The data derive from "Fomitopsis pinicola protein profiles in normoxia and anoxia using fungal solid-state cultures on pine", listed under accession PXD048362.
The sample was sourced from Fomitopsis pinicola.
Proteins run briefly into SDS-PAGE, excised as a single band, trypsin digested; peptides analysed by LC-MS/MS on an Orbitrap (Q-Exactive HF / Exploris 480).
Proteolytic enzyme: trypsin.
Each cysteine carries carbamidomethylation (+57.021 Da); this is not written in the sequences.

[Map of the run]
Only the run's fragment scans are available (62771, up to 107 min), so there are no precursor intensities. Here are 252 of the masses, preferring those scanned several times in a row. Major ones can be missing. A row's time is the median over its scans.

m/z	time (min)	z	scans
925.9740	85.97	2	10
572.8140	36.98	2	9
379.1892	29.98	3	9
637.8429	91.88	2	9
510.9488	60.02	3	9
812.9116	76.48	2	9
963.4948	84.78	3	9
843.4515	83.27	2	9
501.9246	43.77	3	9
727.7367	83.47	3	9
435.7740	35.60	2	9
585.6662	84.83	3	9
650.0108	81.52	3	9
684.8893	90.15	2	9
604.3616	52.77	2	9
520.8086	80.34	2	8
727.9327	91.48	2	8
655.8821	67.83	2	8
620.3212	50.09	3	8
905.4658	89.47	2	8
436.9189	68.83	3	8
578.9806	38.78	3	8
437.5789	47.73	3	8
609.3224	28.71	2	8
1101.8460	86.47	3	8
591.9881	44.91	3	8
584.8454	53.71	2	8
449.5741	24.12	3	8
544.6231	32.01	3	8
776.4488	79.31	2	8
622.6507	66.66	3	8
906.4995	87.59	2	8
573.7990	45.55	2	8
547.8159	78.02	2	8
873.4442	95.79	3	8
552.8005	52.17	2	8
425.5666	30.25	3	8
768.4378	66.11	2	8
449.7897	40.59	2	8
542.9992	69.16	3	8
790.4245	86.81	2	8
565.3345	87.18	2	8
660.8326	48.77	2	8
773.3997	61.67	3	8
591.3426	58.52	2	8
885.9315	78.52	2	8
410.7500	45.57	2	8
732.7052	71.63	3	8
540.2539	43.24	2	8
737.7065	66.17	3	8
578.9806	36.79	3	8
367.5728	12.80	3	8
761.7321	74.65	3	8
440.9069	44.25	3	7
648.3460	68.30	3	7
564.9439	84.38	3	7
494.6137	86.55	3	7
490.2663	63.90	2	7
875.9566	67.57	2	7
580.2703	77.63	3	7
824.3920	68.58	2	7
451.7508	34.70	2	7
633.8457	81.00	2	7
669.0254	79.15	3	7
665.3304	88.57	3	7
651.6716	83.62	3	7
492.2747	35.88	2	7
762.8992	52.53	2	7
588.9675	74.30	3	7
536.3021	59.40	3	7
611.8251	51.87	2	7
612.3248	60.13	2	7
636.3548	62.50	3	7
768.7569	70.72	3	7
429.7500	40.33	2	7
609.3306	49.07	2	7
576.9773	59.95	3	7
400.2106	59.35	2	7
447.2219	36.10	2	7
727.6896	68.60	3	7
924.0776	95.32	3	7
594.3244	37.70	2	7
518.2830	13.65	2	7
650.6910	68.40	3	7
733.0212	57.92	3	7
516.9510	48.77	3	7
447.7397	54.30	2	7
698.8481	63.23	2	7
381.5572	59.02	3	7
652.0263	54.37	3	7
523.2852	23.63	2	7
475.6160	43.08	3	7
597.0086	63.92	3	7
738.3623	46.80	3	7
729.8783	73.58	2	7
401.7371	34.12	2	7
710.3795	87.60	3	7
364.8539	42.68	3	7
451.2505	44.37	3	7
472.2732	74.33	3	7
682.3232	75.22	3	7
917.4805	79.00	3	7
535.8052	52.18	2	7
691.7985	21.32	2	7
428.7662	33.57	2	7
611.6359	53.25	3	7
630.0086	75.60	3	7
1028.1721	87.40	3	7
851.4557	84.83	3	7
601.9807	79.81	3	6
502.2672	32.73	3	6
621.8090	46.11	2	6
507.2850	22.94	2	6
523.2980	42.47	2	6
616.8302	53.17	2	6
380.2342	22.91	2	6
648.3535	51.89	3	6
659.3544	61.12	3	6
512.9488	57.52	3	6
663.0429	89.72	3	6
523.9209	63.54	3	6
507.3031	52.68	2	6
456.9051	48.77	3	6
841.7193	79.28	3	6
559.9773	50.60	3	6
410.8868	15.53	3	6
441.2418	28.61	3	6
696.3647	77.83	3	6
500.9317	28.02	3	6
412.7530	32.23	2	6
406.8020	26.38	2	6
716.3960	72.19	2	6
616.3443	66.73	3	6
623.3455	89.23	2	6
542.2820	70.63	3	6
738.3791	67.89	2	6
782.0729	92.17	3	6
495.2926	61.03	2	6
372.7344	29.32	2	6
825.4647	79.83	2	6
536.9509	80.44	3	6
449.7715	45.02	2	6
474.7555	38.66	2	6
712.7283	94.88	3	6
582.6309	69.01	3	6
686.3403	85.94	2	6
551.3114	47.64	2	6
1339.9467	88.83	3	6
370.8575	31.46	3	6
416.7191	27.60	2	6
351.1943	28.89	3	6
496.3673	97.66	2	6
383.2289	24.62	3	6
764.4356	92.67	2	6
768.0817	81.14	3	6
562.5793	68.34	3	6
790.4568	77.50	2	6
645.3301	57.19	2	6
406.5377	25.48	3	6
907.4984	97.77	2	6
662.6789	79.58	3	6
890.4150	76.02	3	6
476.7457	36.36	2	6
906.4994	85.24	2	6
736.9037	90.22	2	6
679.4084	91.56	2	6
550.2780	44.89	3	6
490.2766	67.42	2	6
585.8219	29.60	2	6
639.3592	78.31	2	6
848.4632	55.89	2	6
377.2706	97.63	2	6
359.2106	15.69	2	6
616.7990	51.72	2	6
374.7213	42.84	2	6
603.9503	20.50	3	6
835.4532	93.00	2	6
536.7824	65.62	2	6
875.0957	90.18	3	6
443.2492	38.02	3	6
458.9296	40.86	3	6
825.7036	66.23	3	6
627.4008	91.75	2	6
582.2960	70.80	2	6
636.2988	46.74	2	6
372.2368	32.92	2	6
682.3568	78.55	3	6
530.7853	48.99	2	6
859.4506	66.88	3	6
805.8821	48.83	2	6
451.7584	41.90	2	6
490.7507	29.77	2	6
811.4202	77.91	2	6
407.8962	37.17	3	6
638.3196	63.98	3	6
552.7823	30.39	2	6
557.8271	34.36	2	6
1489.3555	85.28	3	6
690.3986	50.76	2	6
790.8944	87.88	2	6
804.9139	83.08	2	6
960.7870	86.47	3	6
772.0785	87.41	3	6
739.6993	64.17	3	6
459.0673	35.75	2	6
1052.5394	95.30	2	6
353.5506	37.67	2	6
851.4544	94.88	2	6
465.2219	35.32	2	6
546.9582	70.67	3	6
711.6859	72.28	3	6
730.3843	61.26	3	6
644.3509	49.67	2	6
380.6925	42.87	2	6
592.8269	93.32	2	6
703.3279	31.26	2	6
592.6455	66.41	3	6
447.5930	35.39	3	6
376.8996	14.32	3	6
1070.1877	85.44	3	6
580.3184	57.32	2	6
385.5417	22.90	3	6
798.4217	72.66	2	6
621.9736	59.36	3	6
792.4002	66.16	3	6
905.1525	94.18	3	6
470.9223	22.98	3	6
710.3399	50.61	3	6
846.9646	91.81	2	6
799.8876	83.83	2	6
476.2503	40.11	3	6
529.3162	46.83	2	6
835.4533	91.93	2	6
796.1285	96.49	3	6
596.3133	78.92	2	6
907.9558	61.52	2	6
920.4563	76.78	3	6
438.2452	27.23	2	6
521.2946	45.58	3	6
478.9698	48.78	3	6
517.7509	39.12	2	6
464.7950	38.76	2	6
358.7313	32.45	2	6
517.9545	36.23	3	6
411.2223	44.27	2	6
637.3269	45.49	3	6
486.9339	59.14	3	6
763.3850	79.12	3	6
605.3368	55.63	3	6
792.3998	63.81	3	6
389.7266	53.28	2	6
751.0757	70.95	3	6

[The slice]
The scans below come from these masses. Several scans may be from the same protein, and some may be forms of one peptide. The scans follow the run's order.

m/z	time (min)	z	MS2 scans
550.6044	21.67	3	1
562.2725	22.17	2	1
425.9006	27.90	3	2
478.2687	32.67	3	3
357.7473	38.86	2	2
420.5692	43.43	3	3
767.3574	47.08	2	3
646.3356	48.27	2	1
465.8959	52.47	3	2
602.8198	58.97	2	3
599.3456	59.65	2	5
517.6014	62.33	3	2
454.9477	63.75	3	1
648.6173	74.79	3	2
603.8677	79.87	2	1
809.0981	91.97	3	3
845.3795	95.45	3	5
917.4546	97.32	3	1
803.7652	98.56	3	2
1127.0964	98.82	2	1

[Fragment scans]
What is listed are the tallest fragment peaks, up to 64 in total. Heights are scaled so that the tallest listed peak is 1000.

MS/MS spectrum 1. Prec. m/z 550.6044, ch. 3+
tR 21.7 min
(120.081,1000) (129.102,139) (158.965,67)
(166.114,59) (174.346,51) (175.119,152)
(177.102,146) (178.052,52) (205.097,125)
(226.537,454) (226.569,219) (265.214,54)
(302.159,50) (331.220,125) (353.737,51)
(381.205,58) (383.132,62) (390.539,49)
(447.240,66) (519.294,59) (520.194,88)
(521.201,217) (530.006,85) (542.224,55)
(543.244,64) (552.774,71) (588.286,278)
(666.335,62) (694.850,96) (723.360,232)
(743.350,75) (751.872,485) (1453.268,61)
Top candidate: FGGGGVAGASETNVDRR (prob. 0.99)
Protein: Matrin-type domain-containing protein (DAEQUDRAFT_720293, A0A165UL64, Daedalea quercina)
Fragment assignments: Imm-F = 120.081; y2^2 = 166.114; y1 = 175.119; a2 = 177.102; b2 = 205.097; y2 = 331.220; y10^2 = 552.774; y11^2 = 588.286; y13^2 = 666.335; y14^2 = 694.850; y15^2 = 723.360; b10-H2O = 743.350; y16^2 = 751.872

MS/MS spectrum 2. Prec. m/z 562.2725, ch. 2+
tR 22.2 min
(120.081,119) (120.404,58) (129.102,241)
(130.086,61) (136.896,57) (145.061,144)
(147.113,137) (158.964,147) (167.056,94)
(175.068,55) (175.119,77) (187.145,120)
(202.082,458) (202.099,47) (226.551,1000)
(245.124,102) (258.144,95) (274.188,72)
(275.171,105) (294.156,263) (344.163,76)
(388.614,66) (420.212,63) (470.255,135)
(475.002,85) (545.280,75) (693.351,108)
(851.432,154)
Top candidate: SGGAGTGFDVQK (prob. 0.99)
Protein: Developmentally regulated GTP-binding protein (FOMPIDRAFT_1024324, S8E1M0, Fomitopsis schrenkii)
Fragment assignments: Imm-F = 120.081; y1-H2O = 129.102; y1-NH3 = 130.086; b2 = 145.061; y1 = 147.113; b3 = 202.082; y2-NH3 = 258.144; y2 = 275.171; y6 = 693.351; y8 = 851.432

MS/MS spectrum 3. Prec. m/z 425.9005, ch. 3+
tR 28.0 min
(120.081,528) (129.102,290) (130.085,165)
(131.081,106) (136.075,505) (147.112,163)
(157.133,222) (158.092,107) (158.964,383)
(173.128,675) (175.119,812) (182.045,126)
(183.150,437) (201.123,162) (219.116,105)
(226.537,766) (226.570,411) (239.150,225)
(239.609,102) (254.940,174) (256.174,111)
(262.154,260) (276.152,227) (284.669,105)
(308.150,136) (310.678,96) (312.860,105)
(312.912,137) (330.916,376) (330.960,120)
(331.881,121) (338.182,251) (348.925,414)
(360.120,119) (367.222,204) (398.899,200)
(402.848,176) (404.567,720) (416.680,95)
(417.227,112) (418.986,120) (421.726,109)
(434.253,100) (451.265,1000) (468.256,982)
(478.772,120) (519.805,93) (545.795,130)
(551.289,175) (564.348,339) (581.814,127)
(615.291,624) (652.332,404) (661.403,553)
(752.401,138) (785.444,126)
Top candidate: VRPDM[Oxidation]PIIYR (prob. 0.99)
Protein: Uncharacterized protein (FOMPIDRAFT_161733, S8FP49, Fomitopsis schrenkii)
Fragment assignments: b2-NH3^2 = 120.081; Imm-Y = 136.075; y1-NH3 = 158.092; y1 = 175.119; b2-NH3 = 239.150; b2 = 256.174; b5^2 = 308.150; y2 = 338.182; internal-PDM[Oxidation] = 360.120; precursor-CH4SO^3 = 404.567; y3 = 451.265; b4 = 468.256; b9^2 = 551.289; y4 = 564.348; b5 = 615.291; y5 = 661.403

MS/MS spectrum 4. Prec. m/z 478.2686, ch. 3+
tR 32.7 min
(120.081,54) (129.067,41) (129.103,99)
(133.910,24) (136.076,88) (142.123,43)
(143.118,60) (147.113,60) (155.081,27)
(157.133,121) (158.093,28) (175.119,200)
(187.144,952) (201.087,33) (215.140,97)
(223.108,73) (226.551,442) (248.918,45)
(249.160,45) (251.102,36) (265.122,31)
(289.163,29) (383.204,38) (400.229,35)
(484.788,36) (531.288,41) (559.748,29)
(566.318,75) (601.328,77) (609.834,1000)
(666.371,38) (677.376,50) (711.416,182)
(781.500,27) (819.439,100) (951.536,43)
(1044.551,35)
Top candidate: TISYTRPTLPQR (prob. 0.99)
Protein: Uncharacterized protein (FOMPIDRAFT_1121847, S8FR84, Fomitopsis schrenkii)
Fragment assignments: Imm-Y = 136.076; y1-NH3 = 158.093; y1 = 175.119; a2 = 187.144; b2 = 215.140; internal-SY-CO = 223.108; internal-SY = 251.102; y3-NH3 = 383.204; y3 = 400.229; y8^2 = 484.788; y9^2 = 566.318; y10-NH3^2 = 601.328; y10^2 = 609.834; y11^2 = 666.371; y6 = 711.416; b7 = 819.439; y8-NH3 = 951.536

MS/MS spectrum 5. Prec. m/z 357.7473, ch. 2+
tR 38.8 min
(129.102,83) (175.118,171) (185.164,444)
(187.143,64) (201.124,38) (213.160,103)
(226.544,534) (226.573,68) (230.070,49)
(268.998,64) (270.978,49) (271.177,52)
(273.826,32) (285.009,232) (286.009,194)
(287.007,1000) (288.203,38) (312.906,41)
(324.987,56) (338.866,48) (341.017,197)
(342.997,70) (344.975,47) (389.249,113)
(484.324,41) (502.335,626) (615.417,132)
Top candidate: VIGAVKK (prob. 0.85)
Protein: Uncharacterized protein (FOMPIDRAFT_1113278, S8ENZ5, Fomitopsis schrenkii)
Fragment assignments: y1-H2O = 129.102; a2 = 185.164; b2 = 213.160; y5 = 502.335; y6 = 615.417

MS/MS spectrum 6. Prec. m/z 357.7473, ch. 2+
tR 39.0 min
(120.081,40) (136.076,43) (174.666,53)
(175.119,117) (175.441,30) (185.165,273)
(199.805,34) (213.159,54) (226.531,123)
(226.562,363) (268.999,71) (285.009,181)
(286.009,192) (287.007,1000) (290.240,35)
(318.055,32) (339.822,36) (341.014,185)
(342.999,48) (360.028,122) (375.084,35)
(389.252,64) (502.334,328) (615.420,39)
The same precursor as scan 5 and at about the same time. Shared peaks include that scan's b2, y5 and y6.
Top candidate: VIGAVKK (prob. 0.85)
Protein: Uncharacterized protein (FOMPIDRAFT_1113278, S8ENZ5, Fomitopsis schrenkii)
Fragment assignments: a2 = 185.165; b2 = 213.159; y5 = 502.334; y6 = 615.420

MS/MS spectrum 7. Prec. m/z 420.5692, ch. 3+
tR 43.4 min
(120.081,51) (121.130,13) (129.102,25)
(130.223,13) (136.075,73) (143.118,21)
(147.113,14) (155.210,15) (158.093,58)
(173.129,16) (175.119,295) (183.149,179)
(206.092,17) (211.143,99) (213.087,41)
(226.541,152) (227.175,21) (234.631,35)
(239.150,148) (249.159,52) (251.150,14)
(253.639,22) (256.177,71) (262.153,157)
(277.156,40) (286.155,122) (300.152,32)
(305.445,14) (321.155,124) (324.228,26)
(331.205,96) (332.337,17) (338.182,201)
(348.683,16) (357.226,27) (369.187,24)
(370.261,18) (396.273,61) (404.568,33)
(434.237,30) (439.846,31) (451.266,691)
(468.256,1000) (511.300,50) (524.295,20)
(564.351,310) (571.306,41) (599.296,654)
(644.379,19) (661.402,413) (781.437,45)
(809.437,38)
Against scan 3, the neutral mass is about 15.99 Da lighter. The peaks in common include scan 3's b2, b4, y1, y2, y3, y4 and y5. Shifted by that mass, divided by the ion's charge: scan 3's b5 to 599.296, b5^2 to 300.152.
Top candidate: VRPDMPIIYR (prob. 0.99)
Protein: Uncharacterized protein (FOMPIDRAFT_161733, S8FP49, Fomitopsis schrenkii)
Fragment assignments: b2-NH3^2 = 120.081; Imm-Y = 136.075; y1-NH3 = 158.093; y1 = 175.119; internal-PI-CO = 183.149; internal-PI = 211.143; internal-PD = 213.087; internal-II = 227.175; b4^2 = 234.631; b2-NH3 = 239.150; internal-IY-CO = 249.159; b2 = 256.177; internal-IY = 277.156; b5^2 = 300.152; y2-NH3 = 321.155; internal-PII = 324.228; y5^2 = 331.205; y2 = 338.182; internal-RPD = 369.187; y3-NH3 = 434.237; y3 = 451.266; b4 = 468.256; y4 = 564.351; b5 = 599.296; y5-NH3 = 644.379; y5 = 661.402; a7 = 781.437; b7 = 809.437

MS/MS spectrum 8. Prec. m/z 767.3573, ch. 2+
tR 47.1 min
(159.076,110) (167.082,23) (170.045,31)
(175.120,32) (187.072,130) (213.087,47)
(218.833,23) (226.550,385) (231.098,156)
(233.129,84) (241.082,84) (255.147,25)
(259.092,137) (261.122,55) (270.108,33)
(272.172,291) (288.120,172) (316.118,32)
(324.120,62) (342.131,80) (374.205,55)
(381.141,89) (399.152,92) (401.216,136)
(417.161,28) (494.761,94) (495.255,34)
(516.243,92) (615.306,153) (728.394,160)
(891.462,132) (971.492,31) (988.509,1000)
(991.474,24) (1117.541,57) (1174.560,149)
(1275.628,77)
Top candidate: EETGEPYLVDEPR (prob. 0.99)
Protein: Uncharacterized protein (FOMPIDRAFT_161733, S8FP49, Fomitopsis schrenkii)
Fragment assignments: internal-TG = 159.076; y1 = 175.120; internal-GE = 187.072; a2 = 231.098; internal-PY-CO = 233.129; b2-H2O = 241.082; y2-NH3 = 255.147; b2 = 259.092; internal-PY = 261.122; internal-ETG-H2O = 270.108; y2 = 272.172; internal-ETG = 288.120; b3-H2O = 342.131; internal-PYL = 374.205; b4-H2O = 399.152; y3 = 401.216; b4 = 417.161; y8^2 = 494.761; y4 = 516.243; y5 = 615.306; y6 = 728.394; y7 = 891.462; y8-NH3 = 971.492; y8 = 988.509; y9 = 1117.541; y10 = 1174.560; y11 = 1275.628

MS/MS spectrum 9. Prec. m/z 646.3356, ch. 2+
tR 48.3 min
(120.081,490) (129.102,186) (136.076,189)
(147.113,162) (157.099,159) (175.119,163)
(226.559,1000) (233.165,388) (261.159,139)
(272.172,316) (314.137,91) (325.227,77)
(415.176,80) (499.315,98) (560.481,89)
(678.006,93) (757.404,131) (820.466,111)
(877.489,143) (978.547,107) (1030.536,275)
Top candidate: SPETGLYANLAR (prob. 0.90)
Protein: NAD-dependent protein deacetylase (DAEQUDRAFT_352624, A0A165TPG7, Daedalea quercina)
Fragment assignments: Imm-Y = 136.076; a2 = 157.099; y1 = 175.119; b3 = 314.137; b4 = 415.176; y7 = 820.466; y8 = 877.489; y9 = 978.547

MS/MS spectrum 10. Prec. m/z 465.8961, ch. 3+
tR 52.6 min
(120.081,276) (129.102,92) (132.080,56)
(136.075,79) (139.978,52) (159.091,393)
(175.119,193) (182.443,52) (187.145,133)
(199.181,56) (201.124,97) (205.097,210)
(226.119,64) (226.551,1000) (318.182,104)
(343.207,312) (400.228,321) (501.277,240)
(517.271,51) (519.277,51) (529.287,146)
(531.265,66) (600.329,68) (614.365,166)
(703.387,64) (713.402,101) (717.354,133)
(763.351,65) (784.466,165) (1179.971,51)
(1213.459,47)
Top candidate: DKM[Oxidation]YELAWPAR (prob. 0.99)
Protein: Uncharacterized protein (FOMPIDRAFT_161733, S8FP49, Fomitopsis schrenkii)
Fragment assignments: Imm-Y = 136.075; Imm-W = 159.091; y1 = 175.119; b2-H2O = 226.119; y3 = 343.207; y4 = 529.287; y5 = 600.329; y6 = 713.402
Likely also present: FGLLTPGAR, charge 2, m/z 466.27; its peaks: b2 = 205.097; b3 = 318.182; y4 = 400.228; y5 = 501.277; y6 = 614.365; y8 = 784.466

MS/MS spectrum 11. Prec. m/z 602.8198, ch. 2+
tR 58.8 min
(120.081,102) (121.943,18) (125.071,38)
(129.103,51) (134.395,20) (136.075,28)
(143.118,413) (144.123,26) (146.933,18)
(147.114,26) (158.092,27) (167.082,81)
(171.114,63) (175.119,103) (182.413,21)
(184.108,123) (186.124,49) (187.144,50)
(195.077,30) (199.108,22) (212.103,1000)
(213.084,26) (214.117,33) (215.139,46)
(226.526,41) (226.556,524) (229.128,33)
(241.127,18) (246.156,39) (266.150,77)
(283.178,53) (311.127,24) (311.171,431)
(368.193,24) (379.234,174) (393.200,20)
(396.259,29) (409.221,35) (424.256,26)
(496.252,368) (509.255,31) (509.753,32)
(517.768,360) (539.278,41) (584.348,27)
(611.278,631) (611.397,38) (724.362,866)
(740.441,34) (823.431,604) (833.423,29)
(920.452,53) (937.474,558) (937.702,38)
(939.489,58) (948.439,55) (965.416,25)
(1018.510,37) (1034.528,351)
Top candidate: GIPNVIDSYAR (prob. 0.99)
Protein: Uncharacterized protein (FOMPIDRAFT_161733, S8FP49, Fomitopsis schrenkii)
Fragment assignments: Imm-Y = 136.075; a2 = 143.118; a2 isotope = 144.123; y1-NH3 = 158.092; b2 = 171.114; y1 = 175.119; internal-PN-CO = 184.108; internal-NV-CO = 186.124; internal-PN = 212.103; internal-NV = 214.117; y2-NH3 = 229.128; y2 = 246.156; internal-PNV = 311.171; y3 = 409.221; internal-IPNV = 424.256; y4 = 496.252; y9-NH3^2 = 509.255; y9-NH3^2 isotope = 509.753; y9^2 = 517.768; y5 = 611.278; y6 = 724.362; y7 = 823.431; y8-NH3 = 920.452; y8 = 937.474; y9 = 1034.528

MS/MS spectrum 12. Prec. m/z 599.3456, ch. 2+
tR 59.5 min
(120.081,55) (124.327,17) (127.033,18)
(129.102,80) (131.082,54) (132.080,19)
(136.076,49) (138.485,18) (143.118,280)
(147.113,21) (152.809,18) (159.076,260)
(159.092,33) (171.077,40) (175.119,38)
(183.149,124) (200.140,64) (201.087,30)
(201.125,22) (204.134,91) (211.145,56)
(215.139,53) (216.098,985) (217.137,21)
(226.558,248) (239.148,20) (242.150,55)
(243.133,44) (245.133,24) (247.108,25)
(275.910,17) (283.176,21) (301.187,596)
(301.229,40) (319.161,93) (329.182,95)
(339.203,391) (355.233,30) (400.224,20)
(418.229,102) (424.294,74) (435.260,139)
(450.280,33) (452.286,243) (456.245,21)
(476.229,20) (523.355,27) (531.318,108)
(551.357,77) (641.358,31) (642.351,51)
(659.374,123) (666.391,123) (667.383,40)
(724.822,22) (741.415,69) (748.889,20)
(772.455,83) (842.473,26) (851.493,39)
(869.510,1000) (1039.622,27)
Top candidate: TGGIPLQIVDGK (prob. 0.99)
Protein: Uncharacterized protein (FOMPIDRAFT_161733, S8FP49, Fomitopsis schrenkii)
Fragment assignments: y1-H2O = 129.102; a2 = 131.082; y1 = 147.113; b2 = 159.076; internal-IP-CO = 183.149; y2 = 204.134; internal-IP = 211.145; b3 = 216.098; internal-LQ = 242.150; a4 = 301.187; y3 = 319.161; b4 = 329.182; internal-PLQ = 339.203; internal-LQI = 355.233; y4-H2O = 400.224; y4 = 418.229; y8^2 = 435.260; internal-IPLQ = 452.286; internal-QIVD = 456.245; y5 = 531.318; internal-PLQIV = 551.357; y6-H2O = 641.358; y6-NH3 = 642.351; y6 = 659.374; b7 = 667.383; y7 = 772.455; y8-H2O = 851.493; y8 = 869.510; y10 = 1039.622

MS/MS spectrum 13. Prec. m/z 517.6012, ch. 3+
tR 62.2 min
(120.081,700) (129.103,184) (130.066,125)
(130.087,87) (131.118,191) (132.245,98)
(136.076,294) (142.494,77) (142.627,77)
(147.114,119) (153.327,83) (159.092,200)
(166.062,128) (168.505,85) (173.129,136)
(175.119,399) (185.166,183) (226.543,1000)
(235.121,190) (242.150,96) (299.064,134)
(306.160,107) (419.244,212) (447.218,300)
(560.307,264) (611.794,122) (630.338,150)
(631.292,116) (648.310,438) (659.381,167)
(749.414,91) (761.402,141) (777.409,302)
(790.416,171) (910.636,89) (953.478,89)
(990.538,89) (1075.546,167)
Top candidate: LQPHGAWLNDLMR (prob. 0.99)
Protein: Uncharacterized protein (FOMPIDRAFT_161733, S8FP49, Fomitopsis schrenkii)
Fragment assignments: Imm-W = 159.092; y1 = 175.119; b2 = 242.150; y2 = 306.160; y3 = 419.244; y5-NH3 = 631.292; y5 = 648.310; y6 = 761.402; y9 = 1075.546
Likely also present: RPYGVGFLVIGQDK, charge 3, m/z 516.96; its peaks: y1 = 147.114; y4 = 447.218; y5 = 560.307; b6 = 630.338; b7 = 777.409

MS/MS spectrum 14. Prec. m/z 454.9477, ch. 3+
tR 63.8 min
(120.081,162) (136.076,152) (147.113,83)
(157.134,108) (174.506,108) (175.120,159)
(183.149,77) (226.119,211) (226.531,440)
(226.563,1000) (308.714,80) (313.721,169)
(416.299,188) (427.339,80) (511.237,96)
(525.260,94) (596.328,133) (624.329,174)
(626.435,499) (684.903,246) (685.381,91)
Top candidate: PQMPGLIPLIKR (prob. 0.99)
Protein: Uncharacterized protein (FOMPIDRAFT_161733, S8FP49, Fomitopsis schrenkii)
Fragment assignments: y1 = 175.120; b2 = 226.119; y5^2 = 313.721; y3 = 416.299; b5 = 511.237; y5 = 626.435

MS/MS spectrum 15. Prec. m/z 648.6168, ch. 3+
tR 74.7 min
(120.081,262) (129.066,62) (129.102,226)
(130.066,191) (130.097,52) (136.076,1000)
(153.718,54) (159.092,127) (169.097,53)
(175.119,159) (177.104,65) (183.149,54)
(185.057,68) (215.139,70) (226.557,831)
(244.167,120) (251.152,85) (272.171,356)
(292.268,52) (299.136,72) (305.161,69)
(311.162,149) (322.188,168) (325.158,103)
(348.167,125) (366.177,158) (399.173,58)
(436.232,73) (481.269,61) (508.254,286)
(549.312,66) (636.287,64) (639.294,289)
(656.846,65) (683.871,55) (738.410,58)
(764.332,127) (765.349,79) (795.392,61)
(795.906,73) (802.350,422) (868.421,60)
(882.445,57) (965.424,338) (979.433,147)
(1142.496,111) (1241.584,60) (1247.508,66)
Top candidate: HLDPWDSQYYMGEFR (prob. 0.99)
Protein: Uncharacterized protein (FOMPIDRAFT_161733, S8FP49, Fomitopsis schrenkii)
Fragment assignments: Imm-F = 120.081; Imm-Y = 136.076; Imm-W = 159.092; y1 = 175.119; b2 = 251.152; y2-NH3 = 305.161; y2 = 322.188; b5^2 = 325.158; b3-H2O = 348.167; b3 = 366.177; y4 = 508.254; y5 = 639.294; b6 = 764.332; y6 = 802.350; y7 = 965.424; b8 = 979.433; b9 = 1142.496

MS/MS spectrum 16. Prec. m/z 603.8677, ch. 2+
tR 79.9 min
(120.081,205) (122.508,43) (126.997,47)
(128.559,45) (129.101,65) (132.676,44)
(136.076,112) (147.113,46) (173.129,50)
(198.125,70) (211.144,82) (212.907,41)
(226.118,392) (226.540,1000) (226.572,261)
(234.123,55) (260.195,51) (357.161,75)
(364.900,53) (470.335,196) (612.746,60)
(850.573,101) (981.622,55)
Relative to scan 14, the neutral mass is about 156.10 Da lighter. Shared peaks include that scan's b2. Shifted by that mass: that scan's y3 to 260.195 (y2 here), y5 to 470.335 (y4 here).
Top candidate: PQMPGLIPLIK (prob. 0.99)
Protein: Uncharacterized protein (FOMPIDRAFT_161733, S8FP49, Fomitopsis schrenkii)
Fragment assignments: y1-H2O = 129.101; y1 = 147.113; a2 = 198.125; b2 = 226.118; y2 = 260.195; b3 = 357.161; y4 = 470.335; y8 = 850.573; y9 = 981.622

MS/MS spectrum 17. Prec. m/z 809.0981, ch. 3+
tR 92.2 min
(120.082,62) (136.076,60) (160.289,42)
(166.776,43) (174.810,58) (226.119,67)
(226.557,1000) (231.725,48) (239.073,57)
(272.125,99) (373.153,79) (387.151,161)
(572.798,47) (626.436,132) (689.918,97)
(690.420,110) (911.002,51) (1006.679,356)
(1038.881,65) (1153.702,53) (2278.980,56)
Top candidate: DGVDIAFVDDPQM[Oxidation]PGLIPLIKR (prob. 0.90)
Protein: Uncharacterized protein (FOMPIDRAFT_161733, S8FP49, Fomitopsis schrenkii)
Fragment assignments: Imm-F = 120.082; b3 = 272.125; internal-PQM[Oxidation] = 373.153; b4 = 387.151; y5 = 626.436; y12^2 = 689.918; y12^2 isotope = 690.420; y9 = 1006.679

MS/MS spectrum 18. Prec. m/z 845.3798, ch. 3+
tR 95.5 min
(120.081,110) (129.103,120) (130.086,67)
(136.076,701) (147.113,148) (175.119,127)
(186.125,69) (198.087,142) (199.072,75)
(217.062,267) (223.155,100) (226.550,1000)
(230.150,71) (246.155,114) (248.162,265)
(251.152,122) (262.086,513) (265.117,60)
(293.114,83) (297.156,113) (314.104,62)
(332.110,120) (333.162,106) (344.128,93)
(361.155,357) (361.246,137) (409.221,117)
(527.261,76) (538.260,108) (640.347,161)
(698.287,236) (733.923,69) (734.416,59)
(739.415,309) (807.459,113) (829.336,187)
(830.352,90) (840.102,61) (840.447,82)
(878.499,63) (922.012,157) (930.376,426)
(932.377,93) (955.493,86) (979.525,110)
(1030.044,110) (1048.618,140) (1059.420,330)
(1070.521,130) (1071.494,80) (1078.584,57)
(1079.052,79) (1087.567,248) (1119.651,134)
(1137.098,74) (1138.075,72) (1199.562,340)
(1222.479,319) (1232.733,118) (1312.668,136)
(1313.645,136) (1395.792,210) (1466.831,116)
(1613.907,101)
Top candidate: HIFELVTDDELYETMCEYAR (prob. 0.99)
Protein: Uncharacterized protein (FOMPIDRAFT_161733, S8FP49, Fomitopsis schrenkii)
Fragment assignments: Imm-F = 120.081; Imm-Y = 136.076; y1 = 175.119; a2 = 223.155; y2 = 246.155; b2 = 251.152; internal-YE-CO = 265.117; internal-YE = 293.114; internal-TDD = 332.110; y3 = 409.221; b4 = 527.261; y4 = 538.260; b5 = 640.347; y5 = 698.287; b6 = 739.415; y6 = 829.336; b7 = 840.447; y7 = 930.376; b8 = 955.493; y8 = 1059.420; b9 = 1070.521; b10 = 1199.562; y9 = 1222.479; b11 = 1312.668
Likely also present: M[Oxidation]NVDTDTQFAYLAGIRDFVLTK, charge 3, m/z 845.43; its peaks: y1 = 147.113; y2 = 248.162; b2 = 262.086; b3 = 361.155; y3 = 361.246; y9 = 1048.618; y10 = 1119.651; y11 = 1232.733; y13 = 1466.831; y14 = 1613.907

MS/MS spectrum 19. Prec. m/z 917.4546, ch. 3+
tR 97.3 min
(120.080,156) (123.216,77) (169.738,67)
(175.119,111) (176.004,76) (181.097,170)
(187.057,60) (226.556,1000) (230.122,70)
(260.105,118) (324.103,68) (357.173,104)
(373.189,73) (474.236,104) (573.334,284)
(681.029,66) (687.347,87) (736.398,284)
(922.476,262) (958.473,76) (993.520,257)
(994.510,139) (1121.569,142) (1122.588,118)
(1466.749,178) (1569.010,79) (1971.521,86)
Top candidate: QMIEVQLDPTEPTFQAWYPTVTR (prob. 0.90)
Protein: Uncharacterized protein (FOMPIDRAFT_1121847, S8FR84, Fomitopsis schrenkii)
Fragment assignments: Imm-F = 120.080; y1 = 175.119; b2 = 260.105; internal-EVQ = 357.173; b3 = 373.189; internal-PTFQ = 474.236; y5 = 573.334; y6 = 736.398; y7 = 922.476; y8 = 993.520; y9 = 1121.569; y12 = 1466.749

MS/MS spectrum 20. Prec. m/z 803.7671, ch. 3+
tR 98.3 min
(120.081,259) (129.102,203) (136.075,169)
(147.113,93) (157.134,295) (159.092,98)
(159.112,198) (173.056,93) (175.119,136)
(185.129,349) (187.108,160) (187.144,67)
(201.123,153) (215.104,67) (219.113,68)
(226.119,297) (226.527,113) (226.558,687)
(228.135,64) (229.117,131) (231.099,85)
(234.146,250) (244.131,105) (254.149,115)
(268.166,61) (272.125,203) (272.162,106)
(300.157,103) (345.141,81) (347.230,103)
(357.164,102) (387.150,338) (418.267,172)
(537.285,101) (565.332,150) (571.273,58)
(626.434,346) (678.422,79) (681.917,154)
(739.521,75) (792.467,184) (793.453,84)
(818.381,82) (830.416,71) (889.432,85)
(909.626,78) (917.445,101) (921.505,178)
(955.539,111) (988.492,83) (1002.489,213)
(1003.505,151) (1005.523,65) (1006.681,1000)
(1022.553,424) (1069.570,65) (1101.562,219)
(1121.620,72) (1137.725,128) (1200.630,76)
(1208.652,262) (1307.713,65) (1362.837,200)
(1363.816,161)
Compared with scan 17, this peptide measures about 15.99 Da lighter. Recurring here: that scan's b3, b4, y5 and y9. Moved by the same mass, divided by the ion's charge: that scan's y12^2 to 681.917.
Top candidate: DGVDIAFVDDPQMPGLIPLIKR (prob. 0.99)
Protein: Uncharacterized protein (FOMPIDRAFT_161733, S8FP49, Fomitopsis schrenkii)
Fragment assignments: Imm-F = 120.081; b2 = 173.056; y1 = 175.119; a3 = 244.131; internal-PGL = 268.166; b3 = 272.125; internal-DIA = 300.157; b4 = 387.150; b6 = 571.273; y5 = 626.434; y12^2 = 681.917; y6 = 739.521; y8 = 909.626; y17^2 = 955.539; y9 = 1006.681; y19^2 = 1069.570; y10 = 1137.725; y12 = 1362.837
Likely also present: IASVEQMKDVVSVTENLFALSK, charge 3, m/z 803.43; its peaks: y1 = 147.113; b2 = 185.129; y2 = 234.146; b3 = 272.162; y3 = 347.230; y4 = 418.267; y5 = 565.332; y6 = 678.422; y7 = 792.467; y8 = 921.505; b9 = 1002.489; y9 = 1022.553; b10 = 1101.562; y10 = 1121.620; b11 = 1200.630; y11 = 1208.652

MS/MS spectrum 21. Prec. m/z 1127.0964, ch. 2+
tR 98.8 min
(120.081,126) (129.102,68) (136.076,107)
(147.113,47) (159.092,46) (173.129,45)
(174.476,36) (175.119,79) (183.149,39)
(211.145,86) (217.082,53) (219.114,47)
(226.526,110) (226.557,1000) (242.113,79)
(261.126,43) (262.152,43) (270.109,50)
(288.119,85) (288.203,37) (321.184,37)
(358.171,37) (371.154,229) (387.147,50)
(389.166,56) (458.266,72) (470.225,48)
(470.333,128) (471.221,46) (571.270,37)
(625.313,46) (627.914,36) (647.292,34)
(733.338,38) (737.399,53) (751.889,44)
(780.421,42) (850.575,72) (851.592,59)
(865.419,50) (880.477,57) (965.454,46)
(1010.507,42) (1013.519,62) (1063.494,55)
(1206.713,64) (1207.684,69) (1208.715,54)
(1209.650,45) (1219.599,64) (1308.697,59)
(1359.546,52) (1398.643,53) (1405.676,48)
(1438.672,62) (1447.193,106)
Relative to scan 20, the neutral mass is about 156.10 Da lighter. The peaks in common include scan 20's b4 and b6. Shifted by that mass: scan 20's y5 to 470.333 (y4 here), y9 to 850.575 (y8 here), y12 to 1206.713 (y11 here).
Top candidate: DGVDIAFVDDPQMPGLIPLIK (prob. 0.85)
Protein: Uncharacterized protein (FOMPIDRAFT_161733, S8FP49, Fomitopsis schrenkii)
Fragment assignments: Imm-F = 120.081; y1-H2O = 129.102; y1 = 147.113; b4 = 387.147; y4 = 470.333; b6 = 571.270; y8 = 850.575; y11 = 1206.713

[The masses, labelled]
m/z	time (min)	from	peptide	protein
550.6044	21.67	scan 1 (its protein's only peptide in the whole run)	FGGGGVAGASETNVDRR	Matrin-type domain-containing protein (A0A165UL64) (rests on one peptide)
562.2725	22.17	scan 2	SGGAGTGFDVQK	Developmentally regulated GTP-binding protein (S8E1M0)
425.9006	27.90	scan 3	VRPDM[Oxidation]PIIYR	Uncharacterized protein (S8FP49)
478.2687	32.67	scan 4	TISYTRPTLPQR	Uncharacterized protein (S8FR84)
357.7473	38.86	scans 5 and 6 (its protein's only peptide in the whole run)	VIGAVKK	Uncharacterized protein (S8ENZ5) (rests on one peptide)
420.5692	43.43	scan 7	VRPDMPIIYR	Uncharacterized protein (S8FP49)
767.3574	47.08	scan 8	EETGEPYLVDEPR	Uncharacterized protein (S8FP49)
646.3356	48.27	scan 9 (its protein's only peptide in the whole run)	SPETGLYANLAR	NAD-dependent protein deacetylase (A0A165TPG7) (rests on one peptide)
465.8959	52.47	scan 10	DKM[Oxidation]YELAWPAR	Uncharacterized protein (S8FP49)
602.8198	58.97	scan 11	GIPNVIDSYAR	Uncharacterized protein (S8FP49)
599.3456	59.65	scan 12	TGGIPLQIVDGK	Uncharacterized protein (S8FP49)
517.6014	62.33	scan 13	LQPHGAWLNDLMR	Uncharacterized protein (S8FP49)
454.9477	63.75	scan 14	PQMPGLIPLIKR	Uncharacterized protein (S8FP49)
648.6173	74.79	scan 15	HLDPWDSQYYMGEFR	Uncharacterized protein (S8FP49)
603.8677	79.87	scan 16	PQMPGLIPLIK	Uncharacterized protein (S8FP49)
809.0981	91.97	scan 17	DGVDIAFVDDPQM[Oxidation]PGLIPLIKR	Uncharacterized protein (S8FP49)
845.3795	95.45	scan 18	HIFELVTDDELYETMCEYAR	Uncharacterized protein (S8FP49)
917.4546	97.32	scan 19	QMIEVQLDPTEPTFQAWYPTVTR	Uncharacterized protein (S8FR84)
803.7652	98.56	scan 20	DGVDIAFVDDPQMPGLIPLIKR	Uncharacterized protein (S8FP49)
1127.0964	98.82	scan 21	DGVDIAFVDDPQMPGLIPLIK	Uncharacterized protein (S8FP49)

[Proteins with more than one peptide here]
- Scans 3, 7, 8, 10, 11, 12, 13, 14, 15, 16, 17, 18, 20 and 21: 12 peptides of Uncharacterized protein (FOMPIDRAFT_161733, S8FP49, Fomitopsis schrenkii). These scans cover residues 366-397, 465-479, 485-495, 509-519, 621-632, 648-667 and 697-722 of its 732 residues.
- Scans 4 and 19: 2 peptides of Uncharacterized protein (FOMPIDRAFT_1121847, S8FR84, Fomitopsis schrenkii). These scans cover residues 36-58 and 62-73 of its 82 residues.